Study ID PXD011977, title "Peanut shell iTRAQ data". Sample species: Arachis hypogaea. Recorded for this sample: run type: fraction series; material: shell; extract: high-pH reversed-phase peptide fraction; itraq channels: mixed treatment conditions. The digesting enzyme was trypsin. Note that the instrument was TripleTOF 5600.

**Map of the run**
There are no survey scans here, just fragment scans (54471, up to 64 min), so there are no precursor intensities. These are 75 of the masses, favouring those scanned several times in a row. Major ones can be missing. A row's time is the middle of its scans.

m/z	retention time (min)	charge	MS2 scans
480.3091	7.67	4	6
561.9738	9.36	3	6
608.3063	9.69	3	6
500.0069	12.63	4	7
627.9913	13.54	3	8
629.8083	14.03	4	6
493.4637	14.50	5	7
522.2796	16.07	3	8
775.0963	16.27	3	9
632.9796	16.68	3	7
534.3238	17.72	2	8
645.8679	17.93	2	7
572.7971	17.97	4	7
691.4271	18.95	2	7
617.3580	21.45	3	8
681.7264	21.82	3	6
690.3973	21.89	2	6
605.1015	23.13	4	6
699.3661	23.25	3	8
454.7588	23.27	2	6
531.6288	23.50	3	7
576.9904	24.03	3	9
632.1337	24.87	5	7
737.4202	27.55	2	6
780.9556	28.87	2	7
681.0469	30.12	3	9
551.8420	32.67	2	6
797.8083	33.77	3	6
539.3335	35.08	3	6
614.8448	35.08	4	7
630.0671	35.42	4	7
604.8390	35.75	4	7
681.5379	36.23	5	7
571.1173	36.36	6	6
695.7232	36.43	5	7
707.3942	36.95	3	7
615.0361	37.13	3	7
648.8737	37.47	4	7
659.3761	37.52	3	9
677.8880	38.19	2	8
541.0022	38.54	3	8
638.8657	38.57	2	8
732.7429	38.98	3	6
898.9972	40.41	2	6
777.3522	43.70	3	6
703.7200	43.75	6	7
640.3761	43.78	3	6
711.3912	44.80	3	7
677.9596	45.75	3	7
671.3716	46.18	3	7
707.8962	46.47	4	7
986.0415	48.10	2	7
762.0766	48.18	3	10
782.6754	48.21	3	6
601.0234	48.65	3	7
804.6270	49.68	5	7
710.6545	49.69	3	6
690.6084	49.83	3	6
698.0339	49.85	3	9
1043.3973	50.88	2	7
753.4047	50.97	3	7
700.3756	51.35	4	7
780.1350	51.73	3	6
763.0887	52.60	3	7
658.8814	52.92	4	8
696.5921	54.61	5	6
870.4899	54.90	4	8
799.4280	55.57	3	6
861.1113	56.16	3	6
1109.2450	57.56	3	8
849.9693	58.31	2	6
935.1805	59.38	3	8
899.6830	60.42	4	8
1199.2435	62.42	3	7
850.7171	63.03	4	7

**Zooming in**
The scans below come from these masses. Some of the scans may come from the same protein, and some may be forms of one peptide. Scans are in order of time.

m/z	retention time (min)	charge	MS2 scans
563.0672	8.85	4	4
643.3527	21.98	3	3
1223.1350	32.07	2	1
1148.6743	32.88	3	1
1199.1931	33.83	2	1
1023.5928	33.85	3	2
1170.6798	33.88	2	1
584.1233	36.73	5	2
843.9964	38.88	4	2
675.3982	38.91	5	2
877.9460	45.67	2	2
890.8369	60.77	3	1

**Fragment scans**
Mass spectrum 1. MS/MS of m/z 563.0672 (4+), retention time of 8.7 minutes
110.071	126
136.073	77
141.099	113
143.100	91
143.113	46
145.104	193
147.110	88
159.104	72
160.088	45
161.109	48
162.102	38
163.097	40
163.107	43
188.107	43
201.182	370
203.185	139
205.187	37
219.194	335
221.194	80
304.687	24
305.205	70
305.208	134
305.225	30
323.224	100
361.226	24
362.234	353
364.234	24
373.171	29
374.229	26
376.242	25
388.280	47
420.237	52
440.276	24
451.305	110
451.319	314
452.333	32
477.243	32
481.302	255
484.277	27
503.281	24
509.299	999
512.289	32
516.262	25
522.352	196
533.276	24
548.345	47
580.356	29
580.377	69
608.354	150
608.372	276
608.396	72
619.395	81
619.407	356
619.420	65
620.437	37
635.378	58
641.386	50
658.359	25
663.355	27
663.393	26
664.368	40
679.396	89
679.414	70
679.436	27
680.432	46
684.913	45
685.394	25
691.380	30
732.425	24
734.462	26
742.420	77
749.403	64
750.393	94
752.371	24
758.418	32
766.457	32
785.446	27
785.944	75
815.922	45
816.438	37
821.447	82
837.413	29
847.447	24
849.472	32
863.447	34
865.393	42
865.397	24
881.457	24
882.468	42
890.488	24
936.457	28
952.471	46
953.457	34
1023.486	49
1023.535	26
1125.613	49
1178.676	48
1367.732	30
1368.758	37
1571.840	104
Interpretation: [+304.2054]-GFVASN[+0.9840]SK[+304.2054]DDPAK[+304.2054]
Probability correct: 95%
From: Elongation factor 1-alpha (Ahy_A09g041498, A0A445BD10)
Assignments:
b1: 362.234
internal VASN[+0.9840]: 373.171
y1: 451.319
a2: 481.302
b2: 509.299
y2: 522.352
a3: 580.377
b3: 608.372
y3: 619.407
y6++: 641.386
b4: 679.414
y7++: 684.913
y8++: 742.420
b9-H2O++: 749.403
internal N[+0.9840]SK[+304.2054]D: 750.393
b9++: 758.418
y9++: 785.944
b10++: 815.922
y10++: 821.447
y5: 849.472
b6-H2O: 863.447
b6: 881.457

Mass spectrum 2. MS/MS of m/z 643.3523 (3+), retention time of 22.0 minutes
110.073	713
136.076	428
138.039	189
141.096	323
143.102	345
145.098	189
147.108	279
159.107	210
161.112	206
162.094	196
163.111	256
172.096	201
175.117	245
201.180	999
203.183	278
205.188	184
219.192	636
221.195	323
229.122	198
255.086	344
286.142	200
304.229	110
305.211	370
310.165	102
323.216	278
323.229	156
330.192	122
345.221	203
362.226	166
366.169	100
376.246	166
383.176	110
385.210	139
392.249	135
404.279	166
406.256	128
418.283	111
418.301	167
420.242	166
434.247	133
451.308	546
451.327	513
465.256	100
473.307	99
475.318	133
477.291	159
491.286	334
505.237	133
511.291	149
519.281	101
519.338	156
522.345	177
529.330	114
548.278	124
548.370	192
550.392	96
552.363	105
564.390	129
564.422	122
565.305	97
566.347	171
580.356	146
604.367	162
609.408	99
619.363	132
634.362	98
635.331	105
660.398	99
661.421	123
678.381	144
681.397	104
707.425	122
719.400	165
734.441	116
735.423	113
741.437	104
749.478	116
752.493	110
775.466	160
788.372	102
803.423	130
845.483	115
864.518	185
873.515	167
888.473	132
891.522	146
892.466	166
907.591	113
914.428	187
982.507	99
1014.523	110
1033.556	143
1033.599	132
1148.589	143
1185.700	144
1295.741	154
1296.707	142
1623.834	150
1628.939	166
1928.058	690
Interpretation: none found

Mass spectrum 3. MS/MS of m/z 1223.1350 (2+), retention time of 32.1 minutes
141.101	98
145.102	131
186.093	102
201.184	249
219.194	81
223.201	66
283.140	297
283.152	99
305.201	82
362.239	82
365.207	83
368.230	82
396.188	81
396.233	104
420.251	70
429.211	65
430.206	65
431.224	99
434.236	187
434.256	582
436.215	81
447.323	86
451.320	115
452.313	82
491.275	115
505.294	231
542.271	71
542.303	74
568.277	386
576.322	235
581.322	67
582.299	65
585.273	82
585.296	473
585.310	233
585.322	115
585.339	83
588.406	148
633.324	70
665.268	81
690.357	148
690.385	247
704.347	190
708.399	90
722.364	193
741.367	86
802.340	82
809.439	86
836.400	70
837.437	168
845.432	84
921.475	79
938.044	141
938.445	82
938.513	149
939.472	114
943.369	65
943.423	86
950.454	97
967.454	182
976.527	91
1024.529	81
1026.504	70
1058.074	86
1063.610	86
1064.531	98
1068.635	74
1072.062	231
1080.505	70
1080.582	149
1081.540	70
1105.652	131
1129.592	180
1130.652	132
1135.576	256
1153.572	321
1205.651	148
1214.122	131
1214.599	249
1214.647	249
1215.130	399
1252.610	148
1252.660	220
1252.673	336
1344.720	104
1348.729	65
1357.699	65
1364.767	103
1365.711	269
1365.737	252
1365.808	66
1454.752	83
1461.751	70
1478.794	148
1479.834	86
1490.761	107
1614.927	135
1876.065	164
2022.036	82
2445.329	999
Interpretation: [+304.2054]-EAANFTSQVIIMNHPGQIGN
Probability correct: 99%
From: Elongation factor 1-alpha (Ahy_A09g041498, A0A445BD10)
Assignments:
internal PGQ: 283.140
y4: 431.224
b1: 434.256
b2: 505.294
y6-NH3: 568.277
b3: 576.322
y6: 585.296
b4: 690.385
y7: 722.364
y8: 836.400
b5: 837.437
b6-NH3: 921.475
y9: 967.454
b17++: 1072.062
y10: 1080.505
b8-H2O: 1135.576
b8: 1153.572
parent-H2O++: 1214.122
parent-NH3++: 1214.599
b9: 1252.660
b10-NH3: 1348.729
b10: 1365.737
b11: 1478.794
y14-NH3: 1490.761

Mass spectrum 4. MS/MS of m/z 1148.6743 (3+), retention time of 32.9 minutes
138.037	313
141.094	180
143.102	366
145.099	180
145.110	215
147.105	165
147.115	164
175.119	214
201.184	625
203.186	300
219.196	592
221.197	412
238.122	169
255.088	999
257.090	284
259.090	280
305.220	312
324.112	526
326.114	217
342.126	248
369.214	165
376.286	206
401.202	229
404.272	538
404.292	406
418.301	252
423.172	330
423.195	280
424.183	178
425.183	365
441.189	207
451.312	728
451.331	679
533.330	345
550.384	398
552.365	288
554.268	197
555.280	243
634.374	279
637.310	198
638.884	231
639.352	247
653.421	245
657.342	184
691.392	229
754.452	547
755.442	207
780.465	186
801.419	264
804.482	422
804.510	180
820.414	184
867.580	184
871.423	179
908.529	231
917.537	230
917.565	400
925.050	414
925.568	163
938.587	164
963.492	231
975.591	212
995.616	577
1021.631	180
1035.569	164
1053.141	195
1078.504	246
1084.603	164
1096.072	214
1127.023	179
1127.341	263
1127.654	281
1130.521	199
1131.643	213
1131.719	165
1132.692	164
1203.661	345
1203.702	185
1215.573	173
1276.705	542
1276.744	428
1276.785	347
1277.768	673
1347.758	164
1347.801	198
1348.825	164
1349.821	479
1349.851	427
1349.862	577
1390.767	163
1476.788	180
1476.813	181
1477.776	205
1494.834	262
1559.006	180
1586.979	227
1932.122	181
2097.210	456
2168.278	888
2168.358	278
Interpretation: [+304.2054]-VETGILK[+304.2054]PGM[+15.9949]VVTFAPTGLQTEVK[+304.2054]
Probability correct: 98%
From: a variant or close relative of Elongation factor 1-alpha (Ahy_A09g041498, A0A445BD10)
Assignments:
internal PTGL: 369.214
a1: 376.286
internal ETGI: 401.202
y1: 451.312
b2: 533.330
y2: 550.384
b3: 634.374
y9++: 638.884
b4: 691.392
y4: 780.465
b5: 804.482
y5: 908.529
b6: 917.565
b12++: 925.050
b13++: 975.591
y6: 1021.631
parent-CH4SO+++: 1127.341
b18-NH3++: 1203.702
y9: 1276.744
y10: 1347.758
b7: 1349.862
y11-H2O: 1476.813
y11: 1494.834
b10-CH4SO: 1586.979
b13-H2O: 1932.122
b14: 2097.210
b15: 2168.278

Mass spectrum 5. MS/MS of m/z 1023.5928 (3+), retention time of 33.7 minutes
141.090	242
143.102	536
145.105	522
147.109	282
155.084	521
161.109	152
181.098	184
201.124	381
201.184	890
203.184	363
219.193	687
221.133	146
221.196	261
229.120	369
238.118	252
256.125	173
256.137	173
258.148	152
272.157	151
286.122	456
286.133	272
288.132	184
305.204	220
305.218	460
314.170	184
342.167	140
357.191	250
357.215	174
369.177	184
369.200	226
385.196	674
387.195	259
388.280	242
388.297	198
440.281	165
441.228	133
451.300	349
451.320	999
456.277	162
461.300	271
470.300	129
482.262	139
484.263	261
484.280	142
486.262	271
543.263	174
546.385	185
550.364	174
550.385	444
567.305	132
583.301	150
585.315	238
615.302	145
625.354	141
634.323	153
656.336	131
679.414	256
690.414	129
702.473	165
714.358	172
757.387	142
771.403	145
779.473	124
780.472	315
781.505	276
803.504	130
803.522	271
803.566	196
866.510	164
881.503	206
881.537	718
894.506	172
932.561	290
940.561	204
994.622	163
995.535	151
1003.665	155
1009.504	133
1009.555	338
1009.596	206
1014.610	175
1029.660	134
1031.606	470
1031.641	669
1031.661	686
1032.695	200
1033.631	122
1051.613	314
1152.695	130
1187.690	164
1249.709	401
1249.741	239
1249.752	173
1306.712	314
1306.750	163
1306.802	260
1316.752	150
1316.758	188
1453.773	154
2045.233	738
Interpretation: VETGVLK[+304.2054]PGMVVTFGPTGLTTEVK[+304.2054]
Probability correct: 99%
From: Elongation factor 1-alpha (Ahy_A09g041498, A0A445BD10)
Assignments:
a2: 201.124
b2: 229.120
internal TGV: 258.148
internal PGM: 286.122
b4-H2O: 369.177
b4: 387.195
y1: 451.320
internal PGMVV: 484.263
b5: 486.262
y2: 550.385
y4: 780.472
y5: 881.537
y6: 994.622
b17++: 1009.555
b7-NH3: 1014.610
b7: 1031.641
y7-H2O: 1033.631
y7: 1051.613
y8: 1152.695
y9: 1249.741
y10: 1306.750
b10: 1316.758

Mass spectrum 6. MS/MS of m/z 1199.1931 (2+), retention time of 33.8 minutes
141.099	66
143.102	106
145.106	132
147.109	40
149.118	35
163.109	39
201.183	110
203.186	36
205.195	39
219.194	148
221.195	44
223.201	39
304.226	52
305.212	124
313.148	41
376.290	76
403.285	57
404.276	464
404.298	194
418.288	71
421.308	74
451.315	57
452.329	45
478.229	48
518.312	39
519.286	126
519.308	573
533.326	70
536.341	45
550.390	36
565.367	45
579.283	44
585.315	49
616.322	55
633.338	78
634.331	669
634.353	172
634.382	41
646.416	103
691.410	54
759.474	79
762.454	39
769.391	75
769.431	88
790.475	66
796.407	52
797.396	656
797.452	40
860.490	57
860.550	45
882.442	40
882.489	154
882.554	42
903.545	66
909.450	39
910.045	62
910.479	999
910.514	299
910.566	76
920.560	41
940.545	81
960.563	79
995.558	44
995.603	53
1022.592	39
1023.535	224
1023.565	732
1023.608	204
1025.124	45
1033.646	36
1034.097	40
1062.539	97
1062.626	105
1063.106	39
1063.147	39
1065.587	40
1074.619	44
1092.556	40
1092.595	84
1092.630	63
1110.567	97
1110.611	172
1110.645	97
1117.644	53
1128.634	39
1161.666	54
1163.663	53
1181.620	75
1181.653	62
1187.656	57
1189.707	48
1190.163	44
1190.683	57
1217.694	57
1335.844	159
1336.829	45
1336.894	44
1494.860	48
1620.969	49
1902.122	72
Interpretation: [+304.2054]-VETGVLK[+304.2054]PGMVVTFGPTG
Probability correct: 99%
From: Elongation factor 1-alpha (Ahy_A09g041498, A0A445BD10)
Assignments:
cleaved tag: 305.212
y4-H2O: 313.148
a1: 376.290
b1: 404.276
y5: 478.229
b2: 533.326
y6: 579.283
b3: 634.382
b5: 790.475
y15++: 882.489
b6: 903.545
b12++: 910.045
b13++: 960.563
b14-H2O++: 1025.124
b14++: 1034.097
y11: 1062.539
b15++: 1062.626
b17++: 1161.666
parent-H2O++: 1190.163
parent-NH3++: 1190.683
b7: 1335.844
b10: 1620.969
b13-H2O: 1902.122

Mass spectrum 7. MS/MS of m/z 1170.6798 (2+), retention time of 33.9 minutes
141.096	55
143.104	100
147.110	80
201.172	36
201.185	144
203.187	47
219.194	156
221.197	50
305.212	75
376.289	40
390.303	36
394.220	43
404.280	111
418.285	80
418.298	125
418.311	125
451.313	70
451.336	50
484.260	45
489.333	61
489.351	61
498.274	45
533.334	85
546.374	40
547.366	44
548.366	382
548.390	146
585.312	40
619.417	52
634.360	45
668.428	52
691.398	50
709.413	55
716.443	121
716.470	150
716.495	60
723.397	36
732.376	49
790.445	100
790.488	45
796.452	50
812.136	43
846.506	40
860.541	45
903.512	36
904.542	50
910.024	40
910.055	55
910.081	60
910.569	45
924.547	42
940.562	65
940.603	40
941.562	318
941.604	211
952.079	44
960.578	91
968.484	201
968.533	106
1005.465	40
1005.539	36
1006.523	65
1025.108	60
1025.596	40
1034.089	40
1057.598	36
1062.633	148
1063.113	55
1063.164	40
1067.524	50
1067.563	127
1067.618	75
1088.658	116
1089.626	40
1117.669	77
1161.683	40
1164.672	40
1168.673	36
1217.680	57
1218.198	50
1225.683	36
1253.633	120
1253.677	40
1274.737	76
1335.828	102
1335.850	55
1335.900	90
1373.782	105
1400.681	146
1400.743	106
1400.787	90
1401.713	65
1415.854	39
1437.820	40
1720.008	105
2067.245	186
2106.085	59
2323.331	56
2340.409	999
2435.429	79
Relative to scan 6, this peptide measures about 57.03 Da lighter. The peaks in common include that scan's b1, b2, b7, b12++, b13++ and b15++.
Interpretation: [+304.2054]-VETGVLK[+304.2054]PGMVVTFGPT
Probability correct: 75%
Not ruled out: something else [25%]
From: Elongation factor 1-alpha (Ahy_A09g041498, A0A445BD10), if the peptide is right
Assignments:
cleaved tag: 305.212
a1: 376.289
b1: 404.280
b2: 533.334
b3: 634.360
b4: 691.398
b12++: 910.055
b13-NH3++: 952.079
b13++: 960.578
b14-H2O++: 1025.108
b14-NH3++: 1025.596
b15++: 1062.633
parent-H2O++: 1161.683
b7: 1335.850
b8-NH3: 1415.854
y11: 1437.820
b11: 1720.008
b14: 2067.245

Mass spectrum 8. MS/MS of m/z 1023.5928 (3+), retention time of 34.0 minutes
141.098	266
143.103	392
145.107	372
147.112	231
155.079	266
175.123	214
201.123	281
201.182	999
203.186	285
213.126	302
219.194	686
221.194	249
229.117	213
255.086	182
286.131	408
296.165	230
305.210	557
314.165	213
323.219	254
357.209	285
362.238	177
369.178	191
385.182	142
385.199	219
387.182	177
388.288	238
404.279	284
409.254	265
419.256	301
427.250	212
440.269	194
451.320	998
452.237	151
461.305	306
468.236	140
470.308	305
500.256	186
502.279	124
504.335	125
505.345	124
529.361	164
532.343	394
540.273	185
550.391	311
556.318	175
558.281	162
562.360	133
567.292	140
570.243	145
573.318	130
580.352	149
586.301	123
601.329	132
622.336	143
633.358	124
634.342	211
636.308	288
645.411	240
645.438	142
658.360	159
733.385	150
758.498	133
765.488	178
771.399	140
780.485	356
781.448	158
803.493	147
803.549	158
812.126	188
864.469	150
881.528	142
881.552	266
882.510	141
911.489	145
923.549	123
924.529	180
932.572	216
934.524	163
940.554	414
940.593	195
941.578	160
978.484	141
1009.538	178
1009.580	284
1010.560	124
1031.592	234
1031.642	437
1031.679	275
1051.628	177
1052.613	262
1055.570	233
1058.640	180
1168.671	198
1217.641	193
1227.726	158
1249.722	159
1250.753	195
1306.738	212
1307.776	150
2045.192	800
Same precursor as scan 5 and at about the same time. Shared peaks include scan 5's b7, y1, y2, y4, y5, y7, y9 and y10.
Interpretation: VETGVLK[+304.2054]PGMVVTFGPTGLTTEVK[+304.2054]
Probability correct: 90%
From: Elongation factor 1-alpha (Ahy_A09g041498, A0A445BD10)
Assignments:
a2: 201.123
b2: 229.117
b4-H2O: 369.178
b4: 387.182
y1: 451.320
b5-H2O: 468.236
y2: 550.391
y4: 780.485
y5: 881.528
b17++: 1009.580
y17-H2O++: 1010.560
b7: 1031.642
y7: 1051.628
b9-NH3: 1168.671
y9: 1249.722
y10: 1306.738

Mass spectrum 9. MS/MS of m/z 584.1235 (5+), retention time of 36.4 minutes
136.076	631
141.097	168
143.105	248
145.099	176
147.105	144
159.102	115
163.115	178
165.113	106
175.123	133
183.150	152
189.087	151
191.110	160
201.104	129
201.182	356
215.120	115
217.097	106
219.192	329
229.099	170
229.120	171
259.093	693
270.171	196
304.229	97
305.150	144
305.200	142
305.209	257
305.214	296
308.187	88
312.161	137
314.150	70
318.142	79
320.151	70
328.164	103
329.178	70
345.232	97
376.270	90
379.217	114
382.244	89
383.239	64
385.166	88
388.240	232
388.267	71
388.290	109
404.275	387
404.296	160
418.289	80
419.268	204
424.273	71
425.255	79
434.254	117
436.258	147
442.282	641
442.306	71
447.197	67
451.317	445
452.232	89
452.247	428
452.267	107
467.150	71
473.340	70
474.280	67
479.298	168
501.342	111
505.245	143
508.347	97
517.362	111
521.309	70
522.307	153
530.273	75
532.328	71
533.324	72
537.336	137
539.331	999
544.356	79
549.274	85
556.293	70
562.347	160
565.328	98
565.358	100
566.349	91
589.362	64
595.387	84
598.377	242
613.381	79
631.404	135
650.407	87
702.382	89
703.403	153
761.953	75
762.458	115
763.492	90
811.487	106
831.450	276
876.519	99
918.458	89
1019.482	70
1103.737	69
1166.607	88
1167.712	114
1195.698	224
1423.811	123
Interpretation: [+304.2054]-M[+15.9949]IPTK[+304.2054]PMVVETFSEYPPLGR
Probability correct: 99%
From: Elongation factor 1-alpha (Ahy_A09g041498, A0A445BD10)
Assignments:
Y immonium: 136.076
y5++: 270.171
cleaved tag: 305.214
y4-NH3: 425.255
y4: 442.282
b1: 452.247
y5-NH3: 522.307
a2: 537.336
y5: 539.331
b2: 565.328
b5-H2O++: 589.362
b5++: 598.377
y6: 702.382
b7-H2O++: 703.403
b8++: 761.953
b8++ isotope: 762.458
b9++: 811.487
y7: 831.450
y8: 918.458
y10: 1166.607
b7: 1423.811

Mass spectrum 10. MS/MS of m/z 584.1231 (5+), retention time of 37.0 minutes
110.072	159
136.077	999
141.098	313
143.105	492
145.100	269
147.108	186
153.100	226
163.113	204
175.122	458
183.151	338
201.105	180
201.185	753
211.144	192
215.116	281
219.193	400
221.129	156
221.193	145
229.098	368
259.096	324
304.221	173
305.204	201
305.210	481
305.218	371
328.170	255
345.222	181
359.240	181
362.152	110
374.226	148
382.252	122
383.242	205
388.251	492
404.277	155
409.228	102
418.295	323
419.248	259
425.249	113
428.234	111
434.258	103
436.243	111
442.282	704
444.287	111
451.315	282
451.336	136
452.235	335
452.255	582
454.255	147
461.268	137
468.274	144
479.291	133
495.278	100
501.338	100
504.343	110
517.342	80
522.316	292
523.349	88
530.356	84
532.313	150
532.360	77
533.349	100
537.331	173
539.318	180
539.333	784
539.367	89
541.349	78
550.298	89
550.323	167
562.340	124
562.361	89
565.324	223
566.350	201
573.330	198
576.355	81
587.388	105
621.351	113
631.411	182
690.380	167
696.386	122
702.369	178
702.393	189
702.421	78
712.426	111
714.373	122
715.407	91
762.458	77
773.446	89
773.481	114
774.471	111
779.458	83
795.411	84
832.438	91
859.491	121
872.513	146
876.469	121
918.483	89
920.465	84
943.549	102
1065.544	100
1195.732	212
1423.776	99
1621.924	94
The same precursor as scan 9. Shared peaks include that scan's b1, b2, y4, y5 and y6.
Interpretation: [+304.2054]-M[+15.9949]IPTK[+304.2054]PMVVETFSEYPPLGR
Probability correct: 95%
From: Elongation factor 1-alpha (Ahy_A09g041498, A0A445BD10)
Assignments:
Y immonium: 136.077
y1: 175.122
y2-NH3: 215.116
internal PMV: 328.170
y3: 345.222
y4-NH3: 425.249
y4: 442.282
b1: 452.255
b2-CH4SO: 501.338
y5-NH3: 522.316
a2: 537.331
y5: 539.333
b2: 565.324
internal PTK[+304.2054]: 631.411
y6: 702.393
b7++: 712.426
internal TK[+304.2054]PM: 762.458
y8: 918.483
y9: 1065.544
b5: 1195.732

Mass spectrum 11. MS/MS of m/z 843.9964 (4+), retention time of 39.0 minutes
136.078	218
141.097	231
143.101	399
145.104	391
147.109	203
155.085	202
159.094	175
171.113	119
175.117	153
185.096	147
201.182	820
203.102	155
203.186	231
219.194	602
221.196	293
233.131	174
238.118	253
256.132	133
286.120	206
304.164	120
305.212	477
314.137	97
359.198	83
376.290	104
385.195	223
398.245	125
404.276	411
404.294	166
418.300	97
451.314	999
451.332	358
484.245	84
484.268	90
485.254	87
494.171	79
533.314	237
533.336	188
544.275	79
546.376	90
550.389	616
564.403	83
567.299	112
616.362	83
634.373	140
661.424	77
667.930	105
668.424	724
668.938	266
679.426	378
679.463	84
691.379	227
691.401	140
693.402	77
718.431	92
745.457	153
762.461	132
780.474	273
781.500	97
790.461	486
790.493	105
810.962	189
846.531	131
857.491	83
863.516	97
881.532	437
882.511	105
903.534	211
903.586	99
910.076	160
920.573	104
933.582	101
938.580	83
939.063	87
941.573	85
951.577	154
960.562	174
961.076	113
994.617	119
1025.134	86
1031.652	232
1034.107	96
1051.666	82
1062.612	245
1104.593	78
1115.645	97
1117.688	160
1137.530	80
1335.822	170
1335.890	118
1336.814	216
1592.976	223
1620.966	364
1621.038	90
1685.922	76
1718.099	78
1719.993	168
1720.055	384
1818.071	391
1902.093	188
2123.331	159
Compared with scan 5, the neutral mass is about 304.20 Da heavier. The peaks in common include scan 5's y1, y2, y4, y5 and y6. Shifted by that mass: that scan's b2 to 533.314, b4 to 691.401, b5 to 790.461, b7 to 1335.822, b10 to 1620.966.
Interpretation: [+304.2054]-VETGVLK[+304.2054]PGMVVTFGPTGLTTEVK[+304.2054]
Probability correct: 99%
From: Elongation factor 1-alpha (Ahy_A09g041498, A0A445BD10)
Assignments:
internal PGM: 286.120
cleaved tag: 305.212
a1: 376.290
b1: 404.276
y1: 451.314
b2: 533.314
y2: 550.389
b3-H2O: 616.362
b3: 634.373
y3-H2O: 661.424
b7++: 668.424
y3: 679.426
b4: 691.401
b9++: 745.457
y4-H2O: 762.461
y4: 780.474
b5: 790.461
y5-H2O: 863.516
y5: 881.532
b6: 903.534
b13-H2O++: 951.577
b13++: 960.562
y6: 994.617
b14++: 1034.107
b15++: 1062.612
b7: 1335.822
b7 isotope: 1336.814
b10: 1620.966
b11: 1720.055

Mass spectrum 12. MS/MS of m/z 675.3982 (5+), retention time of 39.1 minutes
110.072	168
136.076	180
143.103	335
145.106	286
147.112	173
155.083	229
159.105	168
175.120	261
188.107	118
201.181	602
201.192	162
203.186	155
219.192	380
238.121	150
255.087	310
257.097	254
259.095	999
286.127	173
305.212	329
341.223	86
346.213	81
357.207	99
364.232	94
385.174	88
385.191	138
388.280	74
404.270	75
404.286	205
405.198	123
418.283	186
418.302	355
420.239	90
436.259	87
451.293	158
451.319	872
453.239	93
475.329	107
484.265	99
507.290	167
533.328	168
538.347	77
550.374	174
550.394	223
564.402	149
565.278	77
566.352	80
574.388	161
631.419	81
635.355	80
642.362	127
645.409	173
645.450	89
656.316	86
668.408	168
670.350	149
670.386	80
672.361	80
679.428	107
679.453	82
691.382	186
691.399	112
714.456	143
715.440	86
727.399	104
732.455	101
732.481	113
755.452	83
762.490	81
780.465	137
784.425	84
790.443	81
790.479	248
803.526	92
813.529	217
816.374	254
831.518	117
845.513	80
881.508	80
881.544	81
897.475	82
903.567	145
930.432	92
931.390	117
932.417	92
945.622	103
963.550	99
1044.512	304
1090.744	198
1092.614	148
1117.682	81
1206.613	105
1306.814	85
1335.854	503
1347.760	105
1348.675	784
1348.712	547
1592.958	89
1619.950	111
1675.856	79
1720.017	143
Same neutral mass as scan 11, in a different charge state and at about the same time. The peaks in common include scan 11's b1, b4, y1, y2, y3 and y4.
Interpretation: [+304.2054]-VETGVLK[+304.2054]PGMVVTFGPTGLTTEVK[+304.2054]
Probability correct: 90%
From: Elongation factor 1-alpha (Ahy_A09g041498, A0A445BD10)
Assignments:
cleaved tag: 305.212
b1: 404.286
y1: 451.319
b2: 533.328
y2: 550.394
y3: 679.428
b4: 691.399
y4: 780.465
y5: 881.508
b7: 1335.854
b21++: 1347.760
b11: 1720.017

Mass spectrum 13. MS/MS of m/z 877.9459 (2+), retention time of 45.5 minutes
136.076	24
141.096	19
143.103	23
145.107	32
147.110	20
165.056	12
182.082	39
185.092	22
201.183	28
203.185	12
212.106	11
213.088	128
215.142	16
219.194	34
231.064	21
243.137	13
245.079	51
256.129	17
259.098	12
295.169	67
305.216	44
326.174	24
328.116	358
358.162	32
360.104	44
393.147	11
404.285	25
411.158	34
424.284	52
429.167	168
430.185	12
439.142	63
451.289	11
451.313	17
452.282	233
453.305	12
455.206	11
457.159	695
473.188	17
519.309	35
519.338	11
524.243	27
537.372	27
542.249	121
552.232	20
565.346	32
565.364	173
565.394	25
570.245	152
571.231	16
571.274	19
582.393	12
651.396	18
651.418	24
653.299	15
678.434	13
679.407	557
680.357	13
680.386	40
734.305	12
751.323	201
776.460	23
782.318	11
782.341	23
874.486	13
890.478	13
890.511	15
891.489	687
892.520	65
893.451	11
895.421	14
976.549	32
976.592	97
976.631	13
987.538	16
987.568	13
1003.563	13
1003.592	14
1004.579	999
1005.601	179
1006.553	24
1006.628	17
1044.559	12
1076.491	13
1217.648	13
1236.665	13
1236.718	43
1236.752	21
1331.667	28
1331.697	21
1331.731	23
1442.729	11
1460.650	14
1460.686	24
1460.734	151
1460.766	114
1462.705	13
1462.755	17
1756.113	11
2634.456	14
Interpretation: [+304.2054]-FLNPDIPDDEIY
Probability correct: 99%
From: ATP-dependent Clp protease proteolytic subunit (Ahy_Scaffold1g107334, A0A444WVF1)
Assignments:
Y immonium: 136.076
y1: 182.082
internal PD-CO: 185.092
internal NP: 212.106
internal PD: 213.088
internal DD: 231.064
internal DE: 245.079
y2: 295.169
cleaved tag: 305.216
internal PDI: 326.174
internal PDD: 328.116
internal DEI: 358.162
internal DDE: 360.104
a1: 424.284
b1: 452.282
internal PDDE: 457.159
internal DDEI: 473.188
a2: 537.372
b2: 565.364
internal PDDEI: 570.245
a3: 651.418
b3: 679.407
y6: 751.323
b4: 776.460
b5: 891.489
b6-NH3: 987.538
b6: 1004.579
y9: 1076.491
b9: 1331.667
b10-H2O: 1442.729
b10: 1460.734

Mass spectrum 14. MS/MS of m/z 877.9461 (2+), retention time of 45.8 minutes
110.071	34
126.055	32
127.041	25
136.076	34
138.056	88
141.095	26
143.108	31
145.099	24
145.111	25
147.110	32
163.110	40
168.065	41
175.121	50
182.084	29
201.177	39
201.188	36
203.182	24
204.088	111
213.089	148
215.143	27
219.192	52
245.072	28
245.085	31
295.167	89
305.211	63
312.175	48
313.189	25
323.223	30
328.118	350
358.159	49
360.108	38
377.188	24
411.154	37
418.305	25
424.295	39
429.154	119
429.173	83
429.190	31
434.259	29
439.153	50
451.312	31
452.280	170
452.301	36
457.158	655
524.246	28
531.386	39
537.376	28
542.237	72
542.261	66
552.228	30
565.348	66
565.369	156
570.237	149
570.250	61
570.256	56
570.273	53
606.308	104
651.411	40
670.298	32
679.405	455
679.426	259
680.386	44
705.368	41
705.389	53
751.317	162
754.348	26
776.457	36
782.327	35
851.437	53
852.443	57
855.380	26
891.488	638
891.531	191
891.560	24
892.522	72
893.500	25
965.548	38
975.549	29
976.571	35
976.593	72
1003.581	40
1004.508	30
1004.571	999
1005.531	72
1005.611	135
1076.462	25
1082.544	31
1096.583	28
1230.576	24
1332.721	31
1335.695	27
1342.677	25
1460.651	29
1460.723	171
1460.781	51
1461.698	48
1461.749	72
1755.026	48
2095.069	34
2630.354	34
Same precursor as scan 13 and at about the same time. Recurring here: that scan's b3, b4, b5, b6, b10, y1, y2 and y6.
Interpretation: [+304.2054]-FLNPDIPDDEIY
Probability correct: 99%
From: ATP-dependent Clp protease proteolytic subunit (Ahy_Scaffold1g107334, A0A444WVF1)
Assignments:
Y immonium: 136.076
y1: 182.084
y2: 295.167
cleaved tag: 305.211
internal DEI: 358.159
b1: 452.280
internal PDDE: 457.158
a2: 537.376
b2: 565.369
internal PDDEI: 570.237
a3: 651.411
b3: 679.405
y6: 751.317
b4: 776.457
b5: 891.488
a6: 976.571
b6: 1004.571
y9: 1076.462
b10: 1460.723

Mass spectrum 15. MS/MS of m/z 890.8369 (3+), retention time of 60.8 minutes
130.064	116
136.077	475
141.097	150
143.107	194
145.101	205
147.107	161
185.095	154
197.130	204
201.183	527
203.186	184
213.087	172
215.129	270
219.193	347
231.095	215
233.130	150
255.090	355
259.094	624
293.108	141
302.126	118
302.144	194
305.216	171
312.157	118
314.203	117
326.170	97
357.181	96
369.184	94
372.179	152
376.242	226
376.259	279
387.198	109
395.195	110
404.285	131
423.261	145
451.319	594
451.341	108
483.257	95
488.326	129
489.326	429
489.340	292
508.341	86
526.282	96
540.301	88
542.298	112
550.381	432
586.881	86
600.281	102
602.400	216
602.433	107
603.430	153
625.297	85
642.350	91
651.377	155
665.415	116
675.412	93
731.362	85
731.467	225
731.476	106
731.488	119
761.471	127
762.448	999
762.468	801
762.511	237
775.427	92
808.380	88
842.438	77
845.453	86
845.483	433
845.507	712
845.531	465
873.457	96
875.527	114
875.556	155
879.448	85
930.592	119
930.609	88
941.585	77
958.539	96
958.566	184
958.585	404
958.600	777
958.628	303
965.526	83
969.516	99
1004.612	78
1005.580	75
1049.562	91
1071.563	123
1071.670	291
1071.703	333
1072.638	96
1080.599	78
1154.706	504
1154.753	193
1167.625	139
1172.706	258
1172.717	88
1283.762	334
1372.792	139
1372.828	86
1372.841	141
Interpretation: [+304.2054]-ALLENILTEAMYEIPDVK[+304.2054]
Probability correct: 99%
From: CLP protease regulatory subunit CLPX3 (DS421_19g657900, A0A6B9V9H3)
Assignments:
Y immonium: 136.077
cleaved tag: 305.216
internal PDV: 312.157
internal IPD: 326.170
b1: 376.242
y1: 451.319
b2: 489.340
y2: 550.381
y3: 665.415
b4: 731.467
y4: 762.468
b5: 845.507
y5: 875.556
a6: 930.592
b6: 958.585
y6: 1004.612
b7: 1071.670
b8-H2O: 1154.706
b8: 1172.717
b9-H2O: 1283.762
b10: 1372.792

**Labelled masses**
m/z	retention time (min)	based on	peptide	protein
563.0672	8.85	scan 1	[+304.2054]-GFVASN[+0.9840]SK[+304.2054]DDPAK[+304.2054]	Elongation factor 1-alpha (A0A445BD10)
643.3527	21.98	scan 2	no label	-
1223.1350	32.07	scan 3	[+304.2054]-EAANFTSQVIIMNHPGQIGN	Elongation factor 1-alpha (A0A445BD10)
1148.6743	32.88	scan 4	[+304.2054]-VETGILK[+304.2054]PGM[+15.9949]VVTFAPTGLQTEVK[+304.2054]	a variant or close relative of Elongation factor 1-alpha (A0A445BD10)
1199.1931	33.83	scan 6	[+304.2054]-VETGVLK[+304.2054]PGMVVTFGPTG	Elongation factor 1-alpha (A0A445BD10)
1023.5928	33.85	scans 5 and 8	VETGVLK[+304.2054]PGMVVTFGPTGLTTEVK[+304.2054]	Elongation factor 1-alpha (A0A445BD10)
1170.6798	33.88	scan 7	[+304.2054]-VETGVLK[+304.2054]PGMVVTFGPT (uncertain)	Elongation factor 1-alpha (A0A445BD10), if the peptide is right
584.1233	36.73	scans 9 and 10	[+304.2054]-M[+15.9949]IPTK[+304.2054]PMVVETFSEYPPLGR	Elongation factor 1-alpha (A0A445BD10)
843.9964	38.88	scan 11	[+304.2054]-VETGVLK[+304.2054]PGMVVTFGPTGLTTEVK[+304.2054]	Elongation factor 1-alpha (A0A445BD10)
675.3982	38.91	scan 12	[+304.2054]-VETGVLK[+304.2054]PGMVVTFGPTGLTTEVK[+304.2054]	Elongation factor 1-alpha (A0A445BD10)
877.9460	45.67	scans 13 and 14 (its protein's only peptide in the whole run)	[+304.2054]-FLNPDIPDDEIY	ATP-dependent Clp protease proteolytic subunit (A0A444WVF1) (rests on one peptide)
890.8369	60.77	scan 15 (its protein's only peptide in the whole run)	[+304.2054]-ALLENILTEAMYEIPDVK[+304.2054]	CLP protease regulatory subunit CLPX3 (A0A6B9V9H3) (rests on one peptide)

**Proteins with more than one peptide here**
- Scans 1, 3, 4, 5, 6, 8, 9, 10, 11 and 12: 6 peptides of Elongation factor 1-alpha (Ahy_A09g041498, A0A445BD10) or of its close relatives. Scan 7 may belong here too.